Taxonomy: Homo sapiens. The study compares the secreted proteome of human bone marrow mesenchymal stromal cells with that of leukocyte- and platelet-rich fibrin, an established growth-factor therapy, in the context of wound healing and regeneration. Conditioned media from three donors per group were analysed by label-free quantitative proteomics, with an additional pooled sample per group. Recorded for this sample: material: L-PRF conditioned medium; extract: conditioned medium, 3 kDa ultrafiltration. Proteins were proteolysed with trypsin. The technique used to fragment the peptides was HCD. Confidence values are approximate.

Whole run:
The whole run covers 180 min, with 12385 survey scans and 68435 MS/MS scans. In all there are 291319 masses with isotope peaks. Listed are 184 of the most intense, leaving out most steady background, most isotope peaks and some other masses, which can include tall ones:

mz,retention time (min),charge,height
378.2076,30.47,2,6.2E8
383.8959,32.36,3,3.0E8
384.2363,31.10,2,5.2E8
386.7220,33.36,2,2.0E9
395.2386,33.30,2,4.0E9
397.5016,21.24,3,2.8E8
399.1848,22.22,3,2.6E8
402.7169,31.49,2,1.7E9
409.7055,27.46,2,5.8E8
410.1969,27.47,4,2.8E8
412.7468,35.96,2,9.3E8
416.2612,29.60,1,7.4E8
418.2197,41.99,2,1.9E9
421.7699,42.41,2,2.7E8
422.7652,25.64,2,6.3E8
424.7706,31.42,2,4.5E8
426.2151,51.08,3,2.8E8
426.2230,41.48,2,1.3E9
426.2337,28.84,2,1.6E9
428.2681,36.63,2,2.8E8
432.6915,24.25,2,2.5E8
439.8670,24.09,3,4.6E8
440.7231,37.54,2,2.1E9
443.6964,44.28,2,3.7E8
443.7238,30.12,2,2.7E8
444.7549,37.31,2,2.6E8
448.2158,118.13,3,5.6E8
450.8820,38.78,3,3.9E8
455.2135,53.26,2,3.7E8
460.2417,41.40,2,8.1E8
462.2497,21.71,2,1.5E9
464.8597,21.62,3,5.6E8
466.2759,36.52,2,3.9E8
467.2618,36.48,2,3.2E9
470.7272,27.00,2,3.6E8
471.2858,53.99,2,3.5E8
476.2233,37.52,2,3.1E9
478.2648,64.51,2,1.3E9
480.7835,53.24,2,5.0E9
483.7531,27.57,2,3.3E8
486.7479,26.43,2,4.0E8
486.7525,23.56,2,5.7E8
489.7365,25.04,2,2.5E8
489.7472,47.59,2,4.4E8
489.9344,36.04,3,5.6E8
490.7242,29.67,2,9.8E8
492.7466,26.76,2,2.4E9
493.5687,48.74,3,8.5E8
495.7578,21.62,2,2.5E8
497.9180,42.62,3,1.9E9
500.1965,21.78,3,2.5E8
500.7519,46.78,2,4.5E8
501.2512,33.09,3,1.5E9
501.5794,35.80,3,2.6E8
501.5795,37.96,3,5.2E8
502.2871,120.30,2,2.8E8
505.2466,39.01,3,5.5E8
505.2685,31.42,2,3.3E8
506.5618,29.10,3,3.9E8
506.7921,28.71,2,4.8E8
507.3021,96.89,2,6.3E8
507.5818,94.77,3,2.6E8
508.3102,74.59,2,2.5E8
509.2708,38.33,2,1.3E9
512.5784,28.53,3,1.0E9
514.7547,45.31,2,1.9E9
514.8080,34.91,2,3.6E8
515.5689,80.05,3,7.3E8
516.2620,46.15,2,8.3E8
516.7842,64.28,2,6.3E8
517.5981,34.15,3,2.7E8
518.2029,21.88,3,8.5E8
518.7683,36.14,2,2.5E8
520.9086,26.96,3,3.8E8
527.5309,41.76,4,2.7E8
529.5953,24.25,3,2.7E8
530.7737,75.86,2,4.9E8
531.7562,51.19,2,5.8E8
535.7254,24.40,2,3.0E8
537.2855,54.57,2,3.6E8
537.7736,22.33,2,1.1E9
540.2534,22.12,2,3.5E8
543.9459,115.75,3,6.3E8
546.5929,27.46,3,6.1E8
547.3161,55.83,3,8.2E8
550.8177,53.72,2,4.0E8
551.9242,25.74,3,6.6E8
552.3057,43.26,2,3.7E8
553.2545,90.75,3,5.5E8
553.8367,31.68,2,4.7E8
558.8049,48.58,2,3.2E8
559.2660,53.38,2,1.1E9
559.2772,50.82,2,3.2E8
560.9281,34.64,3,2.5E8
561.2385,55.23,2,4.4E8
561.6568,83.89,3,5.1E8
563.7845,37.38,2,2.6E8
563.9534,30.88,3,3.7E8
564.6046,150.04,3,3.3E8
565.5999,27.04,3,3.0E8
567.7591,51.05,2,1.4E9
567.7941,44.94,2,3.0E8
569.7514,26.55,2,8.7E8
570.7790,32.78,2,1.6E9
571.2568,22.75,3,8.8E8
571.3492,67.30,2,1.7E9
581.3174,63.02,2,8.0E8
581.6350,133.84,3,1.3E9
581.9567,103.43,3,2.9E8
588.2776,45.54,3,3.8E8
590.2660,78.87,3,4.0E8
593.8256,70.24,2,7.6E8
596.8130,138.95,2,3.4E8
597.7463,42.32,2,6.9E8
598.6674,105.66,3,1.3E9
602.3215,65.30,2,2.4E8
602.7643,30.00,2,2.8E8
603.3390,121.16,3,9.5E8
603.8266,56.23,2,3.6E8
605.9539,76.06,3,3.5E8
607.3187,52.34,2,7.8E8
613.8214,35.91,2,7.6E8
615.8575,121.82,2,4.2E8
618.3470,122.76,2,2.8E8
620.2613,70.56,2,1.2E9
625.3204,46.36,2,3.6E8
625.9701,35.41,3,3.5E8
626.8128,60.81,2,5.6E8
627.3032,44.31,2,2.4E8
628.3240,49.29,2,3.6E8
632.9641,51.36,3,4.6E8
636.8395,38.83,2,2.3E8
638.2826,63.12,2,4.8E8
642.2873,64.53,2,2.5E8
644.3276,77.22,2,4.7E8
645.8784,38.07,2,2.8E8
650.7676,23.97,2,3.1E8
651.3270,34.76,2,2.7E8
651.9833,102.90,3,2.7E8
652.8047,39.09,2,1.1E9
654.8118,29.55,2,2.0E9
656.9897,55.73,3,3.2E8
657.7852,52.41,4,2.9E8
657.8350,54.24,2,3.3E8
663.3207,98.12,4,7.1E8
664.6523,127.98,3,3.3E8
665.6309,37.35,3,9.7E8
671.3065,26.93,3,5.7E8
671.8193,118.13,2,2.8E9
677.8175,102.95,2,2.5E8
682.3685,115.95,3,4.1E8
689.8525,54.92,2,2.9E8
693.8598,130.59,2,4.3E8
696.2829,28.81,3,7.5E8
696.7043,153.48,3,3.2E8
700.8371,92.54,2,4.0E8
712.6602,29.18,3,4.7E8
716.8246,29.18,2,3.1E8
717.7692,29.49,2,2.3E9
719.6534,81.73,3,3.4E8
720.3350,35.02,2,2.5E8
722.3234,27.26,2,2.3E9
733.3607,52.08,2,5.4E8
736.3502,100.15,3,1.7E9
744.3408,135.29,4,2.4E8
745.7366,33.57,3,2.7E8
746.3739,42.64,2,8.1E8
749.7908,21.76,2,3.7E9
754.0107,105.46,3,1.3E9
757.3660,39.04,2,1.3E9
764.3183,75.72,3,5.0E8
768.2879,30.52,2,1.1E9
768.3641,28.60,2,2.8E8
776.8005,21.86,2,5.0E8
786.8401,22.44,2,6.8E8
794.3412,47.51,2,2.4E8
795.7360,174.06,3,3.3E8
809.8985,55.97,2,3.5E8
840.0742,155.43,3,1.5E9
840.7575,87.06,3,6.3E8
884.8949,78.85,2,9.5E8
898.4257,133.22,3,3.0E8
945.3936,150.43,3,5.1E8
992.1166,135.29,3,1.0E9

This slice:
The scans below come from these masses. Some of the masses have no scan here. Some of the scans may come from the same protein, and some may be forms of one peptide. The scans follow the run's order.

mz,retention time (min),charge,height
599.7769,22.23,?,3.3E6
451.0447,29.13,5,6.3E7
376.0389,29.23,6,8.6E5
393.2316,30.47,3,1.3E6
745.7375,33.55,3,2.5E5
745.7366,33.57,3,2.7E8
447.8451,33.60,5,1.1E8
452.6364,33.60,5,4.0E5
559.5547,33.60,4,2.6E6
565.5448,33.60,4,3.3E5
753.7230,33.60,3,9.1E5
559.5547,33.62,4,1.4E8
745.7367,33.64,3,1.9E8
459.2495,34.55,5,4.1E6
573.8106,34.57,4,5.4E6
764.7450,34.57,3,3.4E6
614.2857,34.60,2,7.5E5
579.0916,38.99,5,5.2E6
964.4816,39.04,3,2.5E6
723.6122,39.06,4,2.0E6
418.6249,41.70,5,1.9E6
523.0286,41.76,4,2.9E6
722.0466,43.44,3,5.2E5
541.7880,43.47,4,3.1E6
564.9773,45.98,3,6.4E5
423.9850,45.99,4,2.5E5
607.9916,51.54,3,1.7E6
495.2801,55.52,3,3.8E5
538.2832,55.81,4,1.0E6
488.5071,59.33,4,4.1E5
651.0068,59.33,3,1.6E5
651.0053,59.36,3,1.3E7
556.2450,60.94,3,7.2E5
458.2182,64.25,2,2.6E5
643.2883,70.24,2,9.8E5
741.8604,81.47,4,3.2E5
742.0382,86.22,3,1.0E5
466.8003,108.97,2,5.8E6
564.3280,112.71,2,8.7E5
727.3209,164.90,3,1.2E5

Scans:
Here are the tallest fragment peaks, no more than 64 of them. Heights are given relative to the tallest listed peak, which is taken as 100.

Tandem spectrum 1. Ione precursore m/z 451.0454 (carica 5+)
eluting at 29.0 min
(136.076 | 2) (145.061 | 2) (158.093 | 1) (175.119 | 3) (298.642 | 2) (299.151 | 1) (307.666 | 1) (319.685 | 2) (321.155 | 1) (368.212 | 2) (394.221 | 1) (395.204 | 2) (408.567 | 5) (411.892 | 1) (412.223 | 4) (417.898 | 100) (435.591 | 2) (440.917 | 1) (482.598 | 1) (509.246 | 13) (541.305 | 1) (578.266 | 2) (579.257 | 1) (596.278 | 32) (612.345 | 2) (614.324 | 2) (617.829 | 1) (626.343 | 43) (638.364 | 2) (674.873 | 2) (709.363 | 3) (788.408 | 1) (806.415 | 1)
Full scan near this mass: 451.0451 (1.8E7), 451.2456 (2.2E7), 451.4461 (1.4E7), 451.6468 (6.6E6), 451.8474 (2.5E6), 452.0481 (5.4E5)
Best match: KREEAPSLRP(ox)APPPISGGGYR - 35%; KREEAP(ox)SLRPAPPPISGGGYR - 35%; other - 30%
Protein: Fibrinogen beta chain (FGB, P02675), if the peptide is right
Assigned peaks (top candidate): 136.08 (imm(Y)); 145.06 (int(SG)); 158.09 (y_1-NH3+); 175.12 (y_1+); 298.64 (y_6++); 299.15 (b_5-NH3++); 307.67 (b_5++); 321.16 (y_2-NH3+); 394.22 (b_10+++); 395.20 (y_3+); 417.90 (b_11+++); 482.60 (b_13+++); 509.25 (y_5+); 578.27 (y_6-H2O+); 579.26 (y_6-NH3+); 596.28 (y_6+); 614.32 (b_5+); 617.83 (b_11-NH3++); 626.34 (b_11++); 638.36 (int(PSLRP(ox)A)); 674.87 (b_12++); 709.36 (y_7+); 788.41 (y_8-H2O+); 806.42 (y_8+)

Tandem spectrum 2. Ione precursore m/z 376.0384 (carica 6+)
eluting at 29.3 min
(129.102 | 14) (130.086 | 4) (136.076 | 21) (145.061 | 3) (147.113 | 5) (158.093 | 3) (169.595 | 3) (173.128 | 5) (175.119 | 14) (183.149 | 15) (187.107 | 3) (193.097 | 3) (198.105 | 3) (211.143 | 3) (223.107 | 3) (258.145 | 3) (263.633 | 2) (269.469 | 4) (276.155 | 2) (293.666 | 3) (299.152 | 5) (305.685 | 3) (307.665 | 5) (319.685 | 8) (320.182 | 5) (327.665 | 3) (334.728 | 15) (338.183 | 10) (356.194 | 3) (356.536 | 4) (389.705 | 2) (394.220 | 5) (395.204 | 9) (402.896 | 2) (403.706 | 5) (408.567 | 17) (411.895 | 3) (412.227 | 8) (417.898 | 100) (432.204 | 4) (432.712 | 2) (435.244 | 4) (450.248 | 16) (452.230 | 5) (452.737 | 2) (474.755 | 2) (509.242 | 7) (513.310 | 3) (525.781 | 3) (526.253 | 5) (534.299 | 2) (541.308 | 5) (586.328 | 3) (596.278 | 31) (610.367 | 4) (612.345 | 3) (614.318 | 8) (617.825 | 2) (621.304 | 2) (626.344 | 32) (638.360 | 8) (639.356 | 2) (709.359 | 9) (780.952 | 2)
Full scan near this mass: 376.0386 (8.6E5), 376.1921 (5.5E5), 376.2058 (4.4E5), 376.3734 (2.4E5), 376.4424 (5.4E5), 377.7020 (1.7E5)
Best match: KREEAPSLRP(ox)APPPISGGGYR - 60%; other - 40%
Protein: Fibrinogen beta chain (FGB, P02675), if the peptide is right
Assigned peaks: 136.08 (imm(Y)); 145.06 (int(SG)); 158.09 (y_1-NH3+); 169.60 (y_2++); 175.12 (y_1+); 183.15 (int(PI-CO)); 198.11 (y_3++); 211.14 (int(PI)); 258.15 (int(ISG)); 263.63 (b_4-NH3++); 299.15 (b_5-NH3++); 307.67 (b_5++); 338.18 (y_2+); 356.19 (b_6++); 356.54 (b_9+++); 394.22 (b_10+++); 395.20 (y_3+); 403.71 (y_8++); 417.90 (b_11+++); 450.25 (b_12+++); 452.23 (y_4+); 509.24 (y_5+); 525.78 (b_9-NH3++); 526.25 (b_4-NH3+); 534.30 (b_9++); 586.33 (a_5+); 596.28 (y_6+); 614.32 (b_5+); 617.83 (b_11-NH3++); 626.34 (b_11++); 638.36 (int(PSLRP(ox)A)); 709.36 (y_7+)

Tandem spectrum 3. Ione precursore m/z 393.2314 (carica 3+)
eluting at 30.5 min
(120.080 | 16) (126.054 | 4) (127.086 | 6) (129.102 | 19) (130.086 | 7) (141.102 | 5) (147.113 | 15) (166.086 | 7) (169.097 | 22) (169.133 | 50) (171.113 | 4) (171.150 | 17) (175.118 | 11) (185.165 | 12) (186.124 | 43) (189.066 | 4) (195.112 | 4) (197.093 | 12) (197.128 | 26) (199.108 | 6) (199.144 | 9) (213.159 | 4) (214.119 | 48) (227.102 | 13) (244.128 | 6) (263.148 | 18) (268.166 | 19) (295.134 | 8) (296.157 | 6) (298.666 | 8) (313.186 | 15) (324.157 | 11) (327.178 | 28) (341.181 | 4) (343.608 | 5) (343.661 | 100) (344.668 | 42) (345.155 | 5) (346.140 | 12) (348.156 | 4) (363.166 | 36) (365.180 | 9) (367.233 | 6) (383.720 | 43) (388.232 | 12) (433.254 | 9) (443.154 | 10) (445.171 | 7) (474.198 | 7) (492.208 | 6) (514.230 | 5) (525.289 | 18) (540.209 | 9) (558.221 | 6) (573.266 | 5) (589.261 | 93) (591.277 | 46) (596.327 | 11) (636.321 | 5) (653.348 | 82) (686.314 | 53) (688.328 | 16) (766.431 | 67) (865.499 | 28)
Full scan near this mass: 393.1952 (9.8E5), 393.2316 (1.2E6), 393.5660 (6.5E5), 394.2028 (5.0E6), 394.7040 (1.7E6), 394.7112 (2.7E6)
Best match: VNVVLGAHNVR - 99%
Protein: Myeloblastin (PRTN3, P24158)
Assigned peaks: 175.12 (y_1+); 186.12 (a_2+); 197.09 (b_2-NH3+); 214.12 (b_2+); 263.15 (y_4++); 296.16 (b_3-NH3+); 298.67 (y_5++); 313.19 (b_3+); 327.18 (y_6++); 383.72 (y_7++); 388.23 (y_3+); 433.25 (y_8++); 525.29 (y_4+); 596.33 (y_5+); 636.32 (y_6-NH3+); 653.35 (y_6+); 766.43 (y_7+); 865.50 (y_8+)

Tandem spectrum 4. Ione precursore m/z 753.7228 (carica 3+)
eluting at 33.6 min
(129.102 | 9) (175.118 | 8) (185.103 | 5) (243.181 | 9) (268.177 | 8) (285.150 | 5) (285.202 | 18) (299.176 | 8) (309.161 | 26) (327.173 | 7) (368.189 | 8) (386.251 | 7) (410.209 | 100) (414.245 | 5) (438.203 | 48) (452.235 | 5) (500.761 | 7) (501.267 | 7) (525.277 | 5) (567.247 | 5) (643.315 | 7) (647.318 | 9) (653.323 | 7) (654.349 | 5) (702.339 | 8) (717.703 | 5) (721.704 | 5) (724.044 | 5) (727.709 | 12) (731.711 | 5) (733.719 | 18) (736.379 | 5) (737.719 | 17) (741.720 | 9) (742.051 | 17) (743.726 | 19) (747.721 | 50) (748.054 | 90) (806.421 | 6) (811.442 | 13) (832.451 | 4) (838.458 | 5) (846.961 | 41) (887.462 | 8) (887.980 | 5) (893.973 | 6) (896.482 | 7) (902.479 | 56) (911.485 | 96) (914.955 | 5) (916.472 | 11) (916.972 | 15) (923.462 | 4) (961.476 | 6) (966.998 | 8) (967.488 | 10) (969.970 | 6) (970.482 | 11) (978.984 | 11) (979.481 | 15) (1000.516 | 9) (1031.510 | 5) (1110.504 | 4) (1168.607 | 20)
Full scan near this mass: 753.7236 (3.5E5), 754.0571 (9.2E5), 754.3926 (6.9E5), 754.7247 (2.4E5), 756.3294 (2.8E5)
Best match: KREEAPSLRPAPPPISGGGYR, carrying an aluminium ion in place of three protons (+23.958 Da) at an undetermined site - 90%
Protein: Fibrinogen beta chain (FGB, P02675)
Assigned peaks: 175.12 (y_1+); 268.18 (b_2-NH3+); 285.20 (b_2+); 410.21 (a_3+); 438.20 (b_3+); 452.24 (y_9++); 500.76 (y_10++); 501.27 (y_10++ isotope); 567.25 (b_4+); 654.35 (y_13-NH3++); 747.72 (precursor-H2O+++); 748.05 (precursor-NH3+++); 806.42 (y_8+); 811.44 (y_16++); 832.45 (b_15++); 838.46 (y_17-NH3++); 846.96 (y_17++); 902.48 (y_18-H2O++); 911.49 (y_18++); 978.98 (y_19-H2O++); 979.48 (y_19-NH3++); 1000.52 (y_10+); 1168.61 (y_12+)

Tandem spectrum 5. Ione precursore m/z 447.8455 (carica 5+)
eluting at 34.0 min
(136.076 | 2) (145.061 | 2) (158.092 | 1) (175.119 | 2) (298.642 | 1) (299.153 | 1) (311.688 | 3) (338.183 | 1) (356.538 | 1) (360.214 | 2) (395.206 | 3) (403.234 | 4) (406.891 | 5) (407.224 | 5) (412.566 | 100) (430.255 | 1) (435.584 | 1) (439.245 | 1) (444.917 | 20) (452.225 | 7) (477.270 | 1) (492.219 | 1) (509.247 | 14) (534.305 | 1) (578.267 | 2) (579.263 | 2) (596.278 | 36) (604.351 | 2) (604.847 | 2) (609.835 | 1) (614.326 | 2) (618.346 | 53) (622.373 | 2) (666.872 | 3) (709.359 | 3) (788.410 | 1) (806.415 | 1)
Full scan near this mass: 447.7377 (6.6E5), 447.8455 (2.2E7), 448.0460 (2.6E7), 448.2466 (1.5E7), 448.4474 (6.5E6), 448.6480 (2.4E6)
Best match: KREEAPSLRPAPPPISGGGYR - 99%
Protein: Fibrinogen beta chain (FGB, P02675)
Assigned peaks: 136.08 (imm(Y)); 145.06 (int(SG)); 158.09 (y_1-NH3+); 175.12 (y_1+); 298.64 (y_6++); 299.15 (b_5-NH3++); 338.18 (y_2+); 356.54 (b_9+++); 395.21 (y_3+); 412.57 (b_11+++); 444.92 (b_12+++); 452.23 (y_4+); 477.27 (b_13+++); 492.22 (y_5-NH3+); 509.25 (y_5+); 534.31 (b_9++); 578.27 (y_6-H2O+); 596.28 (y_6+); 609.84 (b_11-NH3++); 614.33 (b_5+); 618.35 (b_11++); 666.87 (b_12++); 709.36 (y_7+); 788.41 (y_8-H2O+); 806.42 (y_8+)

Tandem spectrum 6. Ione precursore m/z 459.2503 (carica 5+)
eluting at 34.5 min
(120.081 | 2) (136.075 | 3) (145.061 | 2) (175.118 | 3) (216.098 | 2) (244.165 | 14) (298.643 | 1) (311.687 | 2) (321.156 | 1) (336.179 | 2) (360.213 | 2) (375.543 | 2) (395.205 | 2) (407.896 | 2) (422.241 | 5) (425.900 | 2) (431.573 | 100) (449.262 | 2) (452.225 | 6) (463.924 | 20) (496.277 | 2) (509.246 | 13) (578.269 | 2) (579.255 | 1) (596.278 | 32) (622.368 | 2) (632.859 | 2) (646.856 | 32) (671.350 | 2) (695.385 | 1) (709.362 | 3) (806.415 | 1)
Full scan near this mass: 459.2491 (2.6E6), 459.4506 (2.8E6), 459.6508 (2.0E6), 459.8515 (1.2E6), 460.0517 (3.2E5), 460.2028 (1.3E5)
Best match: (cam)-KREEAPSLRPAPPPISGGGYR - 40%; KRE(cam)EAPSLRPAPPPISGGGYR - 15%; KREE(cam)APSLRPAPPPISGGGYR - 15%; other - 30%
Protein: Fibrinogen beta chain (FGB, P02675), if the peptide is right
Assigned peaks (top candidate): 136.08 (imm(Y)); 145.06 (int(SG)); 175.12 (y_1+); 298.64 (y_6++); 321.16 (y_2-NH3+); 336.18 (b_5++); 375.54 (b_9+++); 395.21 (y_3+); 407.90 (b_10+++); 431.57 (b_11+++); 452.23 (y_4+); 463.92 (b_12+++); 496.28 (b_13+++); 509.25 (y_5+); 578.27 (y_6-H2O+); 579.26 (y_6-NH3+); 596.28 (y_6+); 622.37 (int(PSLRPA)); 646.86 (b_11++); 671.35 (b_5+); 695.39 (b_12++); 709.36 (y_7+); 806.42 (y_8+)

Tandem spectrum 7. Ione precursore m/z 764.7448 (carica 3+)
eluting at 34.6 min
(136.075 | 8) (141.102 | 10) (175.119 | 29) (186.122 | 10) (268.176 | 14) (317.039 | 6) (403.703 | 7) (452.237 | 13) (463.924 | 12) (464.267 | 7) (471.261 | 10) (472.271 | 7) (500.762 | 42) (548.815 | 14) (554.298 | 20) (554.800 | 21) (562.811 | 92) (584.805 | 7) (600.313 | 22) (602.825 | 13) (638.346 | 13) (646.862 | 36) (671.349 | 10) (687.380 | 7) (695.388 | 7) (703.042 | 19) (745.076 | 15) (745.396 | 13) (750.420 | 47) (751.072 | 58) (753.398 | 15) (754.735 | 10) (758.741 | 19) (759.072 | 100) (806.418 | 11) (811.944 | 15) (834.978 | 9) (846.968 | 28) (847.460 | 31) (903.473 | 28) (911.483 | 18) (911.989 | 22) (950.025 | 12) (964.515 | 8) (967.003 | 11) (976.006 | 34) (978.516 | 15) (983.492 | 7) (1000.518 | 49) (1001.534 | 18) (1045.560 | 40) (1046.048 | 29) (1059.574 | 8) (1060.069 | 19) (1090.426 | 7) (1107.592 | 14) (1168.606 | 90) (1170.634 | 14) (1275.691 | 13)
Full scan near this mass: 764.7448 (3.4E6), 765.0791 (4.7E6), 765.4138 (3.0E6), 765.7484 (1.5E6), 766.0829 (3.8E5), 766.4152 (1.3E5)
Relative to scan 5, the neutral mass is about 57.02 Da heavier. Recurring here: scan 5's y_1+ and y_8+. Moved by the same mass, divided by the ion's charge: that scan's b_5+ to 671.35, b_9++ to 562.81, b_11++ to 646.86, b_12++ to 695.39.
Best match: (cam)-KREEAPSLRPAPPPISGGGYR - 85%; other - 15%
Protein: Fibrinogen beta chain (FGB, P02675)
Assigned peaks: 136.08 (imm(Y)); 175.12 (y_1+); 186.12 (b_1+); 452.24 (y_9++); 471.26 (b_3+); 500.76 (y_10++); 554.30 (b_9-NH3++); 554.80 (b_9-NH3++ isotope); 562.81 (b_9++); 584.81 (y_12++); 600.31 (b_4+); 602.83 (b_10-NH3++); 638.35 (b_11-NH3++); 646.86 (b_11++); 671.35 (b_5+); 695.39 (b_12++); 703.04 (y_20+++); 758.74 (precursor-H2O+++); 759.07 (precursor-NH3+++); 806.42 (y_8+); 846.97 (y_17++); 903.47 (y_9+); 911.48 (y_18++); 911.99 (b_17-H2O++); 967.00 (y_19-H2O++); 976.01 (y_19++); 983.49 (y_10-NH3+); 1000.52 (y_10+); 1045.56 (y_20-NH3++); 1059.57 (b_20++); 1060.07 (b_20++ isotope); 1107.59 (b_9-NH3+); 1168.61 (y_12+); 1275.69 (b_11-NH3+)

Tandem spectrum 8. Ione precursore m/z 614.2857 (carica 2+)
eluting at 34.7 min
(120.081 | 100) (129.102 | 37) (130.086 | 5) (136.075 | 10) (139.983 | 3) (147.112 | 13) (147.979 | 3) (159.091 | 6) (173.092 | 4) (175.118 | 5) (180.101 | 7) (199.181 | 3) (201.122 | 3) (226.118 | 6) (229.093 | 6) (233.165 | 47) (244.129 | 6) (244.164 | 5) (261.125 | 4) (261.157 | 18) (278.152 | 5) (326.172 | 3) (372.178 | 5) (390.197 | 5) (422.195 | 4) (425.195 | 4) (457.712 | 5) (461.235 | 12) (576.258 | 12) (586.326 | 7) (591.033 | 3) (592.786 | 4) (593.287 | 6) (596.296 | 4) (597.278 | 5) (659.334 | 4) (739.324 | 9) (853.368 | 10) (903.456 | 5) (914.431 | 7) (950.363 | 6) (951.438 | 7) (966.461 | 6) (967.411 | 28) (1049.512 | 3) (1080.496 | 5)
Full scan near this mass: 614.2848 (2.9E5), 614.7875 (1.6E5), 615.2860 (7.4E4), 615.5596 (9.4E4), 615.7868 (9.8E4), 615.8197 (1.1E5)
Best match: FLNNYDAENK - 99%
Protein: Myeloblastin (PRTN3, P24158)
Assigned peaks: 120.08 (imm(F)); 129.10 (y_1-H2O+); 130.09 (y_1-NH3+); 136.08 (imm(Y)); 147.11 (y_1+); 229.09 (int(NN)); 233.17 (a_2+); 244.13 (y_2-NH3+); 261.16 (b_2+); 390.20 (y_3+); 461.24 (y_4+); 576.26 (y_5+); 739.32 (y_6+); 853.37 (y_7+); 967.41 (b_8+); 1080.50 (y_9+)

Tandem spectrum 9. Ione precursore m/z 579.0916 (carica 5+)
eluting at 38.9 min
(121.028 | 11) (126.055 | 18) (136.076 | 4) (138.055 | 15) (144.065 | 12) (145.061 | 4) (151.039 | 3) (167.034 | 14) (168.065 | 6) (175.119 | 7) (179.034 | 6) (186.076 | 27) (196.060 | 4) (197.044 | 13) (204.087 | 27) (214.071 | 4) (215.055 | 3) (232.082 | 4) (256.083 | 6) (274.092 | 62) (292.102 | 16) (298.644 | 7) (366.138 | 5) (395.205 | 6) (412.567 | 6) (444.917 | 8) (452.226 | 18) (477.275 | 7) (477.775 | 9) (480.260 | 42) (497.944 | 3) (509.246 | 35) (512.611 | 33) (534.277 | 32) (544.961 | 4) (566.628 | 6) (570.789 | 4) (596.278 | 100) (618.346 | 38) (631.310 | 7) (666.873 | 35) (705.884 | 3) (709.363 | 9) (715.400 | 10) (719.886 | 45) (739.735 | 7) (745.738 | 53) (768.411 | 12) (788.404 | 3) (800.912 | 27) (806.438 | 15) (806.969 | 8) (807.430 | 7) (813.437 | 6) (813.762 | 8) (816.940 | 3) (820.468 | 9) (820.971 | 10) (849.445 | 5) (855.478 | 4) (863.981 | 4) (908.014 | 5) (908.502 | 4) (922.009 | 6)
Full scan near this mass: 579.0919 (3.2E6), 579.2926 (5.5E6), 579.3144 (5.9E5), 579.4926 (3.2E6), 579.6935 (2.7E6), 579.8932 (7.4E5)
Best match: KREEAPSLRPAPPPISGGGYR, carrying O-linked sugar of composition HexNAc1Hex1NeuAc1 (+656.228 Da) at an undetermined site - 90%
Protein: Fibrinogen beta chain (FGB, P02675)
Assigned peaks: 136.08 (imm(Y)); 138.06 (HexNAc fragment); 144.07 (HexNAc fragment); 145.06 (int(SG)); 168.07 (HexNAc-2H2O); 175.12 (y_1+); 186.08 (HexNAc-H2O); 204.09 (HexNAc); 274.09 (NeuAc-H2O); 292.10 (NeuAc); 298.64 (y_6++); 366.14 (HexHexNAc); 395.21 (y_3+); 412.57 (b_11+++); 444.92 (b_12+++); 452.23 (y_4+); 509.25 (y_5+); 596.28 (y_6+); 618.35 (b_11++); 666.87 (b_12++); 709.36 (y_7+); 715.40 (b_13++); 745.74 (Y0+++); 788.40 (y_8-H2O+); 813.44 (Y1+++); 820.47 (b_15++); 820.97 (b_15++ isotope); 855.48 (b_16-NH3++); 863.98 (b_16++)

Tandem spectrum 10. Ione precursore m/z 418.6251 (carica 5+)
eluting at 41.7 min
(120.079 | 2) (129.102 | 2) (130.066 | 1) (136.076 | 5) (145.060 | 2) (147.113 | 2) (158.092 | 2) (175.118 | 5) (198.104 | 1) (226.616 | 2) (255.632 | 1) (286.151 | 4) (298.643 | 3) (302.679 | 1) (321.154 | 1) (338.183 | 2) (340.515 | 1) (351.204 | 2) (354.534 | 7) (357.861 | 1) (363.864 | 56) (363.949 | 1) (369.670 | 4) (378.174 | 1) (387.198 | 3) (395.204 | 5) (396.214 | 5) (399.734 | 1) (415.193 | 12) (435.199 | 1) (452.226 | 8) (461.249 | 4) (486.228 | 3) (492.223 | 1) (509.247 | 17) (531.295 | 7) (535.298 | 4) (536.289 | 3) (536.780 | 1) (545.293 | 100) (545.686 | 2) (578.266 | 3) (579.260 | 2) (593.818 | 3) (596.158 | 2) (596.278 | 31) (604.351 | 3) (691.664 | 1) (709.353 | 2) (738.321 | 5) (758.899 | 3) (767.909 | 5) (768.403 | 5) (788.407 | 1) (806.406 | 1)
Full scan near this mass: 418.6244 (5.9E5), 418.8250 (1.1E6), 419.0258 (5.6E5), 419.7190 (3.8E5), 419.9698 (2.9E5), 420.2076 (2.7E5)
Compared with scan 5, this peptide measures about 146.10 Da lighter. Recurring here: that scan's y_2+, y_3+, y_4+, y_5+, y_6+, y_6++, y_7+ and y_8+. Moved by the same mass, divided by the ion's charge: scan 5's b_9++ to 461.25 (b_8++ here), b_11++ to 545.29 (b_10++ here), b_11+++ to 363.86 (b_10+++ here), b_12++ to 593.82 (b_11++ here), b_12+++ to 396.21 (b_11+++ here).
Best match: REEAPS(-h2o)LRPAPPPISGGGYR - 85%; other - 15%
Protein: Fibrinogen beta chain (FGB, P02675)
Assigned peaks: 136.08 (imm(Y)); 145.06 (int(SG)); 158.09 (y_1-NH3+); 175.12 (y_1+); 198.10 (y_3++); 226.62 (y_4++); 286.15 (b_2+); 298.64 (y_6++); 321.15 (y_2-NH3+); 338.18 (y_2+); 351.20 (int(APS(-h2o)L)); 363.86 (b_10+++); 378.17 (y_3-NH3+); 387.20 (a_3+); 395.20 (y_3+); 396.21 (b_11+++); 415.19 (b_3+); 435.20 (y_4-NH3+); 452.23 (y_4+); 461.25 (b_8++); 486.23 (b_4+); 492.22 (y_5-NH3+); 509.25 (y_5+); 535.30 (y_16+++); 536.29 (y_11++); 536.78 (b_10-NH3++); 545.29 (b_10++); 578.27 (y_6-H2O+); 593.82 (b_11++); 596.28 (y_6+); 604.35 (int(PS(-h2o)LRPA)); 709.35 (y_7+); 788.41 (y_8-H2O+); 806.41 (y_8+)

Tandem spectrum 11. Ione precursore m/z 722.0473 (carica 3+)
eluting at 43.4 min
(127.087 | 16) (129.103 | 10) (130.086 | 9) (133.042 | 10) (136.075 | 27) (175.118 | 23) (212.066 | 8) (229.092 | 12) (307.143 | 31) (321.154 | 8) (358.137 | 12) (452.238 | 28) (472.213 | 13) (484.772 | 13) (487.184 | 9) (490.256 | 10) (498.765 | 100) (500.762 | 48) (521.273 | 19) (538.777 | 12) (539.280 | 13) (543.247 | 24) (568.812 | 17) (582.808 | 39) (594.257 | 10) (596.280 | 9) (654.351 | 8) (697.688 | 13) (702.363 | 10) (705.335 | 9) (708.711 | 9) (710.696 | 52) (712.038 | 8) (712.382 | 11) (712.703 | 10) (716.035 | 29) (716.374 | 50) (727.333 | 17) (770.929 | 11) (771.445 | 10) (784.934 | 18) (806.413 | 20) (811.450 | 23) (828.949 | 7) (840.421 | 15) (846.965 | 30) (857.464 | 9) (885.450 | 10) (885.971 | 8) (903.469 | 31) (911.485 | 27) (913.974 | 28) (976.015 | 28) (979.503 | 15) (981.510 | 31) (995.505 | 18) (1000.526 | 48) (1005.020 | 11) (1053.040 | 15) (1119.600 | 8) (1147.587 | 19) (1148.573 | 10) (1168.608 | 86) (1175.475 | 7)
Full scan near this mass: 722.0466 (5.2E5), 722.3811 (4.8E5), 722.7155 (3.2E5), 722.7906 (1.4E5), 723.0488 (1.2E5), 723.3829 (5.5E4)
Against scan 5, this peptide measures about 71.07 Da lighter. Shared peaks include scan 5's y_1+, y_6+ and y_8+. Moved by the same mass, divided by the ion's charge: that scan's b_5+ to 543.25 (b_4+ here), b_9++ to 498.77 (b_8++ here), b_11++ to 582.81 (b_10++ here).
Best match: (cam)-REEAPSLRPAPPPISGGGYR - 85%; other - 15%
Protein: Fibrinogen beta chain (FGB, P02675)
Assigned peaks: 136.08 (imm(Y)); 175.12 (y_1+); 321.15 (y_2-NH3+); 452.24 (y_9++); 472.21 (b_3+); 490.26 (b_8-NH3++); 498.77 (b_8++); 500.76 (y_10++); 538.78 (b_9-NH3++); 539.28 (b_9-NH3++ isotope); 543.25 (b_4+); 582.81 (b_10++); 596.28 (y_6+); 654.35 (y_13-NH3++); 716.04 (precursor-H2O+++); 716.37 (precursor-NH3+++); 727.33 (b_6+); 784.93 (b_14++); 806.41 (y_8+); 811.45 (y_16++); 840.42 (b_7+); 846.97 (y_17++); 885.45 (y_9-H2O+); 903.47 (y_9+); 911.49 (y_18++); 913.97 (b_18++); 976.02 (y_19++); 979.50 (b_8-NH3+); 995.51 (b_19++); 1000.53 (y_10+); 1147.59 (b_10-NH3+); 1168.61 (y_12+)

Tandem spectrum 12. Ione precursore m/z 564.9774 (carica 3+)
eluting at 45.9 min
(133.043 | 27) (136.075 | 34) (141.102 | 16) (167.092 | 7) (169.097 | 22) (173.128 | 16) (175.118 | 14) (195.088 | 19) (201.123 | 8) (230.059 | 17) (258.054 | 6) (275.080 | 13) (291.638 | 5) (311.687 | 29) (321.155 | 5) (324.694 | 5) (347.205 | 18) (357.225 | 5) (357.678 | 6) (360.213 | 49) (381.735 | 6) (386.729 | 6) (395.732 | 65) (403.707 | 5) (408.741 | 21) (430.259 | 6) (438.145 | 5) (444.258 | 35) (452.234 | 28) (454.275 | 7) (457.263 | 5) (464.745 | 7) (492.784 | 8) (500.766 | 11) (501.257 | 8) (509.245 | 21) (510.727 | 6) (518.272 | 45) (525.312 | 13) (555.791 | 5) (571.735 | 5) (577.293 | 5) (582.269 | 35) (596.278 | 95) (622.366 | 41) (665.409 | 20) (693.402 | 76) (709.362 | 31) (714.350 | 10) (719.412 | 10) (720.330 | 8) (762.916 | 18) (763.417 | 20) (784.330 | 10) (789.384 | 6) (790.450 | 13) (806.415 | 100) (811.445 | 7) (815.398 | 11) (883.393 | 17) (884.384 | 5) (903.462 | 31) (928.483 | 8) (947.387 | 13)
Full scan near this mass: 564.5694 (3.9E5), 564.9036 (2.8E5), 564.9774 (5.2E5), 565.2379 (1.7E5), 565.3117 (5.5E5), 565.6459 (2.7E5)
Compared with scan 11, this peptide measures about 471.21 Da lighter. Shared peaks include that scan's y_1+, y_6+, y_8+, y_9+, y_10++ and y_16++. Shifted by that mass, divided by the ion's charge: that scan's b_10++ to 347.21 (b_7++ here).
Best match: APSLRPAPPPISGGGYR - 99%
Protein: Fibrinogen beta chain (FGB, P02675)
Assigned peaks: 136.08 (imm(Y)); 141.10 (a_2+); 169.10 (b_2+); 173.13 (int(SL-CO)); 175.12 (y_1+); 201.12 (int(SL)); 311.69 (b_6++); 321.16 (y_2-NH3+); 347.21 (b_7++); 357.23 (int(SLR)); 386.73 (b_8-H2O++); 395.73 (b_8++); 403.71 (y_8++); 444.26 (b_9++); 454.28 (int(PSLR)); 492.78 (b_10++); 500.77 (y_10++); 509.25 (y_5+); 525.31 (b_5+); 596.28 (y_6+); 622.37 (b_6+); 665.41 (a_7+); 693.40 (b_7+); 709.36 (y_7+); 762.92 (y_15++); 763.42 (y_15++ isotope); 789.38 (y_8-NH3+); 790.45 (b_8+); 806.42 (y_8+); 811.45 (y_16++); 903.46 (y_9+)

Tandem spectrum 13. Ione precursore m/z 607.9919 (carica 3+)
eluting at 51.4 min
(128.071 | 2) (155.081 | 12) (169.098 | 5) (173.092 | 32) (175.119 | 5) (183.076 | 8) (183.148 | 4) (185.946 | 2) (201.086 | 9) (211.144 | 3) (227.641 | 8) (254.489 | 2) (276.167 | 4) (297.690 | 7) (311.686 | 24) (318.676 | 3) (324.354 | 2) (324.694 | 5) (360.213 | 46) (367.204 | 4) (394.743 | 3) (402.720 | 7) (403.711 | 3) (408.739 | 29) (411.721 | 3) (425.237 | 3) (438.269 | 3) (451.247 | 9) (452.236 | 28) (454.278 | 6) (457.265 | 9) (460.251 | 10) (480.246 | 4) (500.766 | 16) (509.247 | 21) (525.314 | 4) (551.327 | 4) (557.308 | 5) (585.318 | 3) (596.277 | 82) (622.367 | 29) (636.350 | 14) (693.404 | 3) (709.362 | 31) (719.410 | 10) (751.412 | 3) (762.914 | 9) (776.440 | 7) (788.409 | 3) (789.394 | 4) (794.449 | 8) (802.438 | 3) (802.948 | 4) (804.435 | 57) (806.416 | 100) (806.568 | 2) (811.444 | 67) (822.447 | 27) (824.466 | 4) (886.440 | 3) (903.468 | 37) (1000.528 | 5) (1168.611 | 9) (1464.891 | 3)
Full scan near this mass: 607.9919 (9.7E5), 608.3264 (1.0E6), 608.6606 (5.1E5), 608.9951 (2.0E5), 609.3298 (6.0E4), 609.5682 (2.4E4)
Compared with scan 12, this peptide measures about 129.04 Da heavier. Recurring here: scan 12's y_6+, y_7+, y_8+, y_8++, y_9+, y_10++, y_15++ and y_16++. Moved by the same mass, divided by the ion's charge: scan 12's b_6+ to 751.41 (b_7+ here), b_7+ to 822.45 (b_8+ here), b_7++ to 411.72 (b_8++ here), b_8++ to 460.25 (b_9++ here), b_10++ to 557.31 (b_11++ here).
Best match: EAPSLRPAPPPISGGGYR - 99%
Protein: Fibrinogen beta chain (FGB, P02675)
Assigned peaks: 169.10 (int(AP)); 173.09 (a_2+); 175.12 (y_1+); 183.08 (b_2-H2O+); 183.15 (int(PI-CO)); 201.09 (b_2+); 211.14 (int(PI)); 318.68 (b_6-H2O++); 367.20 (b_7-H2O++); 402.72 (b_8-H2O++); 403.71 (y_8++); 411.72 (b_8++); 451.25 (b_9-H2O++); 452.24 (y_9++); 454.28 (int(PSLR)); 460.25 (b_9++); 480.25 (b_5-H2O+); 500.77 (y_10++); 509.25 (y_5+); 551.33 (int(PSLRP)); 557.31 (b_11++); 596.28 (y_6+); 622.37 (int(PSLRPA)); 636.35 (b_6-H2O+); 709.36 (y_7+); 719.41 (y_14++); 751.41 (b_7+); 762.91 (y_15++); 788.41 (y_8-H2O+); 789.39 (y_8-NH3+); 794.45 (a_8+); 802.44 (y_16-H2O++); 804.44 (b_8-H2O+); 806.42 (y_8+); 811.44 (y_16++); 822.45 (b_8+); 886.44 (y_9-NH3+); 903.47 (y_9+); 1000.53 (y_10+); 1168.61 (y_12+)

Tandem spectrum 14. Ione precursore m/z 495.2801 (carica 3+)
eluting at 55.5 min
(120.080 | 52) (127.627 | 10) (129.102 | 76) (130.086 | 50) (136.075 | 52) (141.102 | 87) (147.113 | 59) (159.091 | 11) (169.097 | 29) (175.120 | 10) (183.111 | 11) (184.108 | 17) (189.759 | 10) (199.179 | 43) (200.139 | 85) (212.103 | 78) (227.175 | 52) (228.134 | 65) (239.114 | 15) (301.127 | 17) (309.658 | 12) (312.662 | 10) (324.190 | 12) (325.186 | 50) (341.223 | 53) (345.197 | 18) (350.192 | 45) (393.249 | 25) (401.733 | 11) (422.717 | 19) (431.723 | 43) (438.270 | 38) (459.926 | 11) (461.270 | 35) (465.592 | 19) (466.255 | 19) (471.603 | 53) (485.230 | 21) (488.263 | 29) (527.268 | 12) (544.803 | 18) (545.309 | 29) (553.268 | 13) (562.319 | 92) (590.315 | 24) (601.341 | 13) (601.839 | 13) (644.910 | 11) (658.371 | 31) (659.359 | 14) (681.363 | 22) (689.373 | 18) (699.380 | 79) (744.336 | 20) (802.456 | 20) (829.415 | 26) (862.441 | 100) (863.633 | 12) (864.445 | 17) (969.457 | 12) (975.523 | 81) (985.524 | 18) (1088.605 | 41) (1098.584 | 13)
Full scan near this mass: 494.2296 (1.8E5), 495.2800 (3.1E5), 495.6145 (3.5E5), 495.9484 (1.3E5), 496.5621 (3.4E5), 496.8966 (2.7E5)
Best match: unidentified

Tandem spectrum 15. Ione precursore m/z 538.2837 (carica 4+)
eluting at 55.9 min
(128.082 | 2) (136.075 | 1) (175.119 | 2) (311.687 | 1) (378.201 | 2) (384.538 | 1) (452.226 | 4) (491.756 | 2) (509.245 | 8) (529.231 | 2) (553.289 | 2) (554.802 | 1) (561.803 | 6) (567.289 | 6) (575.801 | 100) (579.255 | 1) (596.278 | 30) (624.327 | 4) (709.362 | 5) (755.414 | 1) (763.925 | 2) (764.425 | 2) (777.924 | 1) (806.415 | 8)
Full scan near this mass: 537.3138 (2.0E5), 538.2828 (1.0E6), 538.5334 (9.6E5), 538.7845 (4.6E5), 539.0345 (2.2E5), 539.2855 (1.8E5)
Compared with scan 11, this peptide measures about 14.01 Da lighter. Recurring here: scan 11's y_1+, y_6+ and y_8+. Moved by the same mass, divided by the ion's charge: scan 11's b_4+ to 529.23, b_8++ to 491.76, b_10++ to 575.80, b_14++ to 777.92.
Best match: (carb)-REEAPSLRPAPPPISGGGYR - 75%; other - 25%
Protein: Fibrinogen beta chain (FGB, P02675), if the peptide is right
Assigned peaks: 136.08 (imm(Y)); 175.12 (y_1+); 452.23 (y_4+); 491.76 (b_8++); 509.25 (y_5+); 529.23 (b_4+); 567.29 (b_10-NH3++); 575.80 (b_10++); 579.26 (y_6-NH3+); 596.28 (y_6+); 624.33 (b_11++); 709.36 (y_7+); 777.92 (b_14++); 806.42 (y_8+)

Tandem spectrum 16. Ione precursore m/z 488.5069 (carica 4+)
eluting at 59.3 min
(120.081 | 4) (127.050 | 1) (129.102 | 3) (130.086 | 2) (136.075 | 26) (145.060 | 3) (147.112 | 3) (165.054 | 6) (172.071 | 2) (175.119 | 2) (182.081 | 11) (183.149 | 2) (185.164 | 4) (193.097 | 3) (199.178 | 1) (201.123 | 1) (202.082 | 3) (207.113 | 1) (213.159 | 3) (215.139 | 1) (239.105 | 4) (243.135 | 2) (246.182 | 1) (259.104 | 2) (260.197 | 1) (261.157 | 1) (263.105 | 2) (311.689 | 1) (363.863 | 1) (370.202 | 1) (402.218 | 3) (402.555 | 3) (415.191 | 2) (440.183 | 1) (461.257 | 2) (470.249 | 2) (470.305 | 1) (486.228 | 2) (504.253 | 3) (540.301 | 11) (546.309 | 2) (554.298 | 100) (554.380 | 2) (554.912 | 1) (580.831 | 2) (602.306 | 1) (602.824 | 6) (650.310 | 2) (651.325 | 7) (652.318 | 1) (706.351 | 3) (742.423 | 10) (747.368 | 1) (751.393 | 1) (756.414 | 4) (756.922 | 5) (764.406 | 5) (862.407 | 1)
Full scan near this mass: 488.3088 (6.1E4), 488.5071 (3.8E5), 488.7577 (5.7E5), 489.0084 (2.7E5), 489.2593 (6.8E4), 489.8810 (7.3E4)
Best match: REEAPSLRPAPPPISGGGY - 99%
Protein: Fibrinogen beta chain (FGB, P02675)
Assigned peaks: 127.05 (int(SG-H2O)); 136.08 (imm(Y)); 145.06 (int(SG)); 172.07 (int(GGG)); 182.08 (y_1+); 201.12 (int(SL)); 202.08 (int(SGG)); 239.11 (y_2+); 259.10 (int(SGGG)); 402.22 (b_11+++); 402.56 (b_11+++ isotope); 415.19 (b_3+); 440.18 (y_5+); 461.26 (b_8-H2O++); 470.25 (b_8++); 486.23 (b_4+); 554.30 (b_10++); 602.82 (b_11++); 650.31 (y_7+); 652.32 (b_6-H2O+); 747.37 (y_8+); 756.41 (b_14++); 756.92 (b_14++ isotope)

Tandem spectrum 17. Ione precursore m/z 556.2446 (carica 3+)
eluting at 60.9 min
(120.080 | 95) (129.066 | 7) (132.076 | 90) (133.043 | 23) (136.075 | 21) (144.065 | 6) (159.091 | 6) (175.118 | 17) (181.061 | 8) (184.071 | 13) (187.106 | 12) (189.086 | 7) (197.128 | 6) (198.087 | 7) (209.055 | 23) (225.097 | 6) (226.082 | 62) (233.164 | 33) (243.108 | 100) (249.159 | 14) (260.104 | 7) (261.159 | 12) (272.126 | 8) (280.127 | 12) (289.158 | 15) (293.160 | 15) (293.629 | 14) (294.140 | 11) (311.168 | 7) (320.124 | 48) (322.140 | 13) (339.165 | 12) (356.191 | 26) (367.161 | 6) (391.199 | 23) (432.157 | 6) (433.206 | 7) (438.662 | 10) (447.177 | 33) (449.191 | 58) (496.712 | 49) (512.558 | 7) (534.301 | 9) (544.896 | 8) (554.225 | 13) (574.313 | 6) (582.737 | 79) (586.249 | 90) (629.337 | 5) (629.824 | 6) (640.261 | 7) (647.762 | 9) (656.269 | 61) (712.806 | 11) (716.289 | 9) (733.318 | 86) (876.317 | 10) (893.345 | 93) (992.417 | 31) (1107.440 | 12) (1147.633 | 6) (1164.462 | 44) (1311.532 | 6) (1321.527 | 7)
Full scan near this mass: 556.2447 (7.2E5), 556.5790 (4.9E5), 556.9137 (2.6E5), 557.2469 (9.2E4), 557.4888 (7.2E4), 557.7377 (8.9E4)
Best match: NQLFGDVC(cam)FHC(cam)NR - 99%
Protein: LIM and senescent cell antigen-like-containing domain protein 1 (LIMS1, P48059)
Assigned peaks: 120.08 (imm(F)); 133.04 (imm(C(cam))); 175.12 (y_1+); 225.10 (y_3++); 226.08 (b_2-NH3+); 233.16 (int(LF-CO)); 243.11 (b_2+); 260.10 (int(VC(cam))); 261.16 (int(LF)); 289.16 (y_2+); 293.63 (y_4++); 320.12 (int(FGD)); 339.17 (b_3-NH3+); 356.19 (b_3+); 367.16 (y_5++); 433.21 (int(LFGD)); 438.66 (y_6-NH3++); 447.18 (y_6++); 449.19 (y_3+); 496.71 (y_7++); 554.23 (y_8++); 582.74 (y_9++); 586.25 (y_4+); 647.76 (y_10-NH3++); 656.27 (y_10++); 712.81 (y_11++); 716.29 (y_5-NH3+); 733.32 (y_5+); 876.32 (y_6-NH3+); 893.35 (y_6+); 992.42 (y_7+); 1107.44 (y_8+); 1164.46 (y_9+); 1311.53 (y_10+)

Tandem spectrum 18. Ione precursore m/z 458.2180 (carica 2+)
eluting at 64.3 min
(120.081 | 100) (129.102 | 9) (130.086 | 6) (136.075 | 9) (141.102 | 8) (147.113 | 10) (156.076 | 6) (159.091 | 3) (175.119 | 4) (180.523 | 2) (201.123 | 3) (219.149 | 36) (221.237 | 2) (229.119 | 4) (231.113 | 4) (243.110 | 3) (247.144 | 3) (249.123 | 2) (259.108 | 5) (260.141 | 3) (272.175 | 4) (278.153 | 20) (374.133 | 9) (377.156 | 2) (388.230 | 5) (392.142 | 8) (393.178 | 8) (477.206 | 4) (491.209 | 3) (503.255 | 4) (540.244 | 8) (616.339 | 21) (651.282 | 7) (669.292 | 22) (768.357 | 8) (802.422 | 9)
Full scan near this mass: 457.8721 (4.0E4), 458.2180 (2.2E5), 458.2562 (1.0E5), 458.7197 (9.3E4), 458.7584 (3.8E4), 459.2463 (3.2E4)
Best match: FVEFDMK - 99%
Protein: LIM and senescent cell antigen-like-containing domain protein 1 (LIMS1, P48059) (or a close relative)
Assigned peaks: 120.08 (imm(F)); 129.10 (y_1-H2O+); 130.09 (y_1-NH3+); 147.11 (y_1+); 201.12 (int(VE-CO)); 219.15 (a_2+); 229.12 (int(VE)); 247.14 (b_2+); 260.14 (y_2-H2O+); 278.15 (y_2+); 374.13 (int(EFD-H2O)); 392.14 (int(EFD)); 393.18 (y_3+); 540.24 (y_4+); 651.28 (y_5-H2O+); 669.29 (y_5+); 768.36 (y_6+)

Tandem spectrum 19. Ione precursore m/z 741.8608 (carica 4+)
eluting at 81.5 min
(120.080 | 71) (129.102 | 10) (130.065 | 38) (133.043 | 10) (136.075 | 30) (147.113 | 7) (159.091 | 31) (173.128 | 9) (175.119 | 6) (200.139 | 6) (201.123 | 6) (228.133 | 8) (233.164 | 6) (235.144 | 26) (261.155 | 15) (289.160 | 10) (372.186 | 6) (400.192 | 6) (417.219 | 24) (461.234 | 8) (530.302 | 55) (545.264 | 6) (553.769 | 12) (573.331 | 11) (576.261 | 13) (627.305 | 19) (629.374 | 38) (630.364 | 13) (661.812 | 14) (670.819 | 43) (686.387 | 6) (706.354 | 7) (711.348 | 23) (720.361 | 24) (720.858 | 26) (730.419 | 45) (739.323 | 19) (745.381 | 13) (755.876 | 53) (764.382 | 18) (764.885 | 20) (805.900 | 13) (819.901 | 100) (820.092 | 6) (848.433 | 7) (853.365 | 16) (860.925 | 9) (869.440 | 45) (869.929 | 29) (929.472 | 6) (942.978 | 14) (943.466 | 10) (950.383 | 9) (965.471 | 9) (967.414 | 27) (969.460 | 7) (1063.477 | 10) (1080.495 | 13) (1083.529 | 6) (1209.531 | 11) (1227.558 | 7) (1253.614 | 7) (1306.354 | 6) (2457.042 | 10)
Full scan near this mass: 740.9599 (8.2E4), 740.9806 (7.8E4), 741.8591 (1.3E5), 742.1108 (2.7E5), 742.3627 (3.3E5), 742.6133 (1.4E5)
Compared with scan 8, this peptide measures about 1736.86 Da heavier. The peaks in common include scan 8's y_1+, y_4+, y_5+, y_6+, y_7+ and y_9+.
Best match: RTQEPTQQHFSVAQVFLNNYDAENK - 99%
Protein: Myeloblastin (PRTN3, P24158)
Assigned peaks: 120.08 (imm(F)); 129.10 (y_1-H2O+); 136.08 (imm(Y)); 147.11 (y_1+); 200.14 (int(QV-CO)); 228.13 (int(QV)); 261.16 (y_2+); 372.19 (y_3-H2O+); 461.23 (y_4+); 545.26 (b_9-NH3++); 553.77 (b_9++); 576.26 (y_5+); 627.31 (b_10++); 661.81 (b_11-H2O++); 670.82 (b_11++); 711.35 (b_12-H2O++); 720.36 (b_12++); 720.86 (b_12++ isotope); 739.32 (y_6+); 755.88 (b_13++); 819.90 (b_14++); 853.37 (y_7+); 860.93 (b_15-NH3++); 869.44 (b_15++); 942.98 (b_16++); 950.38 (y_8-NH3+); 967.41 (y_8+); 969.46 (b_8+); 1063.48 (y_9-NH3+); 1080.50 (y_9+); 1209.53 (y_10-H2O+); 1227.56 (y_10+); 1253.61 (b_10+)

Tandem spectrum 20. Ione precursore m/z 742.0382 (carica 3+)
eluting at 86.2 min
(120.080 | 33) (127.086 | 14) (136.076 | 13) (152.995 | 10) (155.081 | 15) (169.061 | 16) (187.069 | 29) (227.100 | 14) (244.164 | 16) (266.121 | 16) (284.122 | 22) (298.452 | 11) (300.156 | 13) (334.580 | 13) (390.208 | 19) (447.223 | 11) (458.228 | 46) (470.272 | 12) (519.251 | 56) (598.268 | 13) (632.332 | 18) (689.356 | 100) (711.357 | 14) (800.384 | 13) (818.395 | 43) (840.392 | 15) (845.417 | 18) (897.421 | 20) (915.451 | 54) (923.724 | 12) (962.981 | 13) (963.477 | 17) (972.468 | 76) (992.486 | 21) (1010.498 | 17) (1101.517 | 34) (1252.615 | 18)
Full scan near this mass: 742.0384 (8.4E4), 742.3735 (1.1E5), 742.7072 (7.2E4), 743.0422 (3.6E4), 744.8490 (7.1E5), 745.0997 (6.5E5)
Best match: EGILGQHQFLEGPEGIENTR - 99%
Protein: Integrin alpha-2 (ITGA2, P17301)
Assigned peaks: 120.08 (imm(F)); 127.09 (int(GP-CO)); 155.08 (int(GP)); 169.06 (b_2-H2O+); 187.07 (b_2+); 227.10 (int(PE)); 284.12 (int(EGP)); 300.16 (b_3+); 390.21 (y_3+); 447.22 (int(FLEG)); 458.23 (y_8++); 519.25 (y_4+); 632.33 (y_5+); 689.36 (y_6+); 800.38 (y_7-H2O+); 818.40 (y_7+); 845.42 (b_8-H2O+); 897.42 (y_16-H2O++); 915.45 (y_8+); 962.98 (y_17++); 963.48 (y_17++ isotope); 972.47 (y_9+); 992.49 (b_9-H2O+); 1010.50 (b_9+); 1101.52 (y_10+); 1252.62 (b_11+)

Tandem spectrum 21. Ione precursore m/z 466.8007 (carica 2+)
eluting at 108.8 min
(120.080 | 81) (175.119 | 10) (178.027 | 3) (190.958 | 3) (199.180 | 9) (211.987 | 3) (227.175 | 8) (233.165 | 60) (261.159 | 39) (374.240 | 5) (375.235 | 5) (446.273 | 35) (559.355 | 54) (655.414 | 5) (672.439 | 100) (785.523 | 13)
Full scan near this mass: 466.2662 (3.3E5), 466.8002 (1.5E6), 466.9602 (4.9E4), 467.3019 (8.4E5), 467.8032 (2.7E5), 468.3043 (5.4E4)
Best match: LFIQVKGK - 80%; other - 20%
Protein: Partner and localizer of BRCA2 (PALB2, Q86YC2), if the peptide is right
Assigned peaks: 120.08 (imm(F)); 233.17 (a_2+); 261.16 (b_2+); 374.24 (b_3+); 559.36 (y_5+); 655.41 (y_6-NH3+); 672.44 (y_6+)

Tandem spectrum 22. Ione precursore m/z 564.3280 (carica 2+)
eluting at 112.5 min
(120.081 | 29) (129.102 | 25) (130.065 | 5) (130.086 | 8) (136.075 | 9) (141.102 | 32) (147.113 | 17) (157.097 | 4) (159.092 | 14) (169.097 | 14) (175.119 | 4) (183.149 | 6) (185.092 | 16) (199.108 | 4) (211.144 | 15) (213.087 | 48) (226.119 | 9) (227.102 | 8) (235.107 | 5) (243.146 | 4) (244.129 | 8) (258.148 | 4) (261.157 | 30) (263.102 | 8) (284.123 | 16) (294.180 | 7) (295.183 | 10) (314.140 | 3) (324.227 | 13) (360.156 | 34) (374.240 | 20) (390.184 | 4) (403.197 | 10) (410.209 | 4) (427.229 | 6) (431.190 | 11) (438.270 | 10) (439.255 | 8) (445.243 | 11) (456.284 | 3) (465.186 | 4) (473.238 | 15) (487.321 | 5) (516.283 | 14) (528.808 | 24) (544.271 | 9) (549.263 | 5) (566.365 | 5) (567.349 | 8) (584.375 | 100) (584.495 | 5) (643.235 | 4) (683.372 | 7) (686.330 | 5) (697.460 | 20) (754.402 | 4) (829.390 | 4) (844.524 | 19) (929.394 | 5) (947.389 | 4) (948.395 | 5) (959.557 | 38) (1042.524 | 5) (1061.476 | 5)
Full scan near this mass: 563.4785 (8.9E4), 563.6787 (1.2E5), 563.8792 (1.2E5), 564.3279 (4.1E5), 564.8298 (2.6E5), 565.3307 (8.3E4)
Best match: APDFLPLLNK - 99%
Protein: Protein XRP2 (RP2, O75695)
Assigned peaks: 120.08 (imm(F)); 129.10 (y_1-H2O+); 130.09 (y_1-NH3+); 141.10 (a_2+); 147.11 (y_1+); 169.10 (b_2+); 183.15 (int(LP-CO)); 185.09 (int(PD-CO)); 211.14 (int(LP)); 213.09 (int(PD)); 235.11 (int(DF-CO)); 243.15 (y_2-H2O+); 244.13 (y_2-NH3+); 261.16 (y_2+); 263.10 (int(DF)); 284.12 (b_3+); 324.23 (int(LPL)); 360.16 (int(PDF)); 374.24 (y_3+); 403.20 (a_4+); 431.19 (b_4+); 438.27 (int(PLLN)); 473.24 (int(PDFL)); 487.32 (y_4+); 516.28 (a_5+); 528.81 (y_9++); 544.27 (b_5+); 567.35 (y_5-NH3+); 584.38 (y_5+); 683.37 (int(PDFLPL)); 697.46 (y_6+); 754.40 (b_7+); 844.52 (y_7+); 959.56 (y_8+)

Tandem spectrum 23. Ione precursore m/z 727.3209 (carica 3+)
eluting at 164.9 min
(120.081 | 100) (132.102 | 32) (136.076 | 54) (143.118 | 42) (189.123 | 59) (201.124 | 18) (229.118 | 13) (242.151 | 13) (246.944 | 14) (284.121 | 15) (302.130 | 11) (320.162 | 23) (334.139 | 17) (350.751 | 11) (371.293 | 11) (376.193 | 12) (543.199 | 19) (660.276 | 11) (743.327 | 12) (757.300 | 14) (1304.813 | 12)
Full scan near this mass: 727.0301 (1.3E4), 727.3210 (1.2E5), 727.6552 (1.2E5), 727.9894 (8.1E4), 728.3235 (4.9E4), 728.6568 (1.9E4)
Best match: ETASGDVDSFYNFADIQMGI - 90%
Protein: Protein XRP2 (RP2, O75695)
Assigned peaks: 120.08 (imm(F)); 132.10 (y_1+); 136.08 (imm(Y)); 189.12 (y_2+); 201.12 (int(DI-CO)); 229.12 (int(DI)); 242.15 (int(IQ)); 284.12 (b_3-H2O+); 302.13 (b_3+); 320.16 (y_3+); 334.14 (int(FAD)); 543.20 (b_6-H2O+); 660.28 (b_7+); 757.30 (b_8-H2O+)

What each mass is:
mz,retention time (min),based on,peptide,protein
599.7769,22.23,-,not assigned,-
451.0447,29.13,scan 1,KREEAPSLRP(ox)APPPISGGGYR (only a guess),"FGB, if the peptide is right"
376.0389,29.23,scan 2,KREEAPSLRP(ox)APPPISGGGYR (uncertain),"FGB, if the peptide is right"
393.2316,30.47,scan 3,VNVVLGAHNVR,PRTN3
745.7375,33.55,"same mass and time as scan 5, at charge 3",KREEAPSLRPAPPPISGGGYR,FGB
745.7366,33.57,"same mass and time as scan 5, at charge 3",KREEAPSLRPAPPPISGGGYR,FGB
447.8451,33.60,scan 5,KREEAPSLRPAPPPISGGGYR,FGB
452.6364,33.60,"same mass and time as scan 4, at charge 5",KREEAPSLRPAPPPISGGGYR with an aluminium ion in place of three protons (+23.958 Da); the site is not settled,FGB
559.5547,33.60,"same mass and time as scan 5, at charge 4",KREEAPSLRPAPPPISGGGYR,FGB
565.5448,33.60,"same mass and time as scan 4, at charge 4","KREEAPSLRPAPPPISGGGYR plus an aluminium ion in place of three protons (+23.958 Da), site not determined",FGB
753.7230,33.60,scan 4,"KREEAPSLRPAPPPISGGGYR, carrying an aluminium ion in place of three protons (+23.958 Da) at an undetermined site",FGB
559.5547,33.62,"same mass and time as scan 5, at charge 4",KREEAPSLRPAPPPISGGGYR,FGB
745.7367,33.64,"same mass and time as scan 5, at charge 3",KREEAPSLRPAPPPISGGGYR,FGB
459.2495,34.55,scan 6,(cam)-KREEAPSLRPAPPPISGGGYR (only a guess),"FGB, if the peptide is right"
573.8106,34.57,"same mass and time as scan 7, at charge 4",(cam)-KREEAPSLRPAPPPISGGGYR,FGB
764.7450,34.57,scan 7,(cam)-KREEAPSLRPAPPPISGGGYR,FGB
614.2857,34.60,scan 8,FLNNYDAENK,PRTN3
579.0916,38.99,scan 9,"KREEAPSLRPAPPPISGGGYR plus O-linked sugar of composition HexNAc1Hex1NeuAc1 (+656.228 Da), site not determined",FGB
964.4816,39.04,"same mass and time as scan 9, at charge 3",KREEAPSLRPAPPPISGGGYR with O-linked sugar of composition HexNAc1Hex1NeuAc1 (+656.228 Da); the site is not settled,FGB
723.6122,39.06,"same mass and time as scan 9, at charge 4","KREEAPSLRPAPPPISGGGYR, carrying O-linked sugar of composition HexNAc1Hex1NeuAc1 (+656.228 Da) at an undetermined site",FGB
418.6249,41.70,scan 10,REEAPS(-h2o)LRPAPPPISGGGYR,FGB
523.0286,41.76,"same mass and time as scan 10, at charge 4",REEAPS(-h2o)LRPAPPPISGGGYR,FGB
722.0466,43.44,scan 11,(cam)-REEAPSLRPAPPPISGGGYR,FGB
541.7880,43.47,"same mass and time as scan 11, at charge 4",(cam)-REEAPSLRPAPPPISGGGYR,FGB
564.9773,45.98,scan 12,APSLRPAPPPISGGGYR,FGB
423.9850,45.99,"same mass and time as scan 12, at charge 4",APSLRPAPPPISGGGYR,FGB
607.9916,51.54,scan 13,EAPSLRPAPPPISGGGYR,FGB
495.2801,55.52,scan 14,not assigned,-
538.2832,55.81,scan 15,(carb)-REEAPSLRPAPPPISGGGYR (uncertain),"FGB, if the peptide is right"
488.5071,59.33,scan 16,REEAPSLRPAPPPISGGGY,FGB
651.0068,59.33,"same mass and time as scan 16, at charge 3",REEAPSLRPAPPPISGGGY,FGB
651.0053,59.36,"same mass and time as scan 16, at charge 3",REEAPSLRPAPPPISGGGY,FGB
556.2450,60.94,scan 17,NQLFGDVC(cam)FHC(cam)NR,LIMS1
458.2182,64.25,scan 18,FVEFDMK,LIMS1 (or a close relative)
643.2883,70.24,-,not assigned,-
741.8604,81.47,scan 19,RTQEPTQQHFSVAQVFLNNYDAENK,PRTN3
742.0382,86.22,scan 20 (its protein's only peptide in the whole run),EGILGQHQFLEGPEGIENTR,ITGA2 (rests on one peptide)
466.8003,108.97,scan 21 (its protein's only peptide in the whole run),LFIQVKGK (uncertain),"PALB2, if the peptide is right (rests on one peptide)"
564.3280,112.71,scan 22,APDFLPLLNK,RP2
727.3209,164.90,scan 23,ETASGDVDSFYNFADIQMGI,RP2

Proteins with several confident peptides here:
- Scans 3, 8 and 19: 3 peptides of Myeloblastin (PRTN3, P24158). These scans cover residues 81-115 of its 256 residues.
- Scans 4, 5, 7, 9, 10, 11, 12, 13 and 16: 5 peptides of Fibrinogen beta chain (FGB, P02675). These scans cover residues 52-72 of its 491 residues. Scans 1, 2, 6 and 15 may belong here too.
- Scans 17 and 18: 2 peptides of LIM and senescent cell antigen-like-containing domain protein 1 (LIMS1, P48059). These scans cover residues 245-257 and 291-297 of its 325 residues. 1 of the peptides could also come from a close relative.
- Scans 22 and 23: 2 peptides of Protein XRP2 (RP2, O75695). These scans cover residues 285-294 and 331-350 of its 350 residues.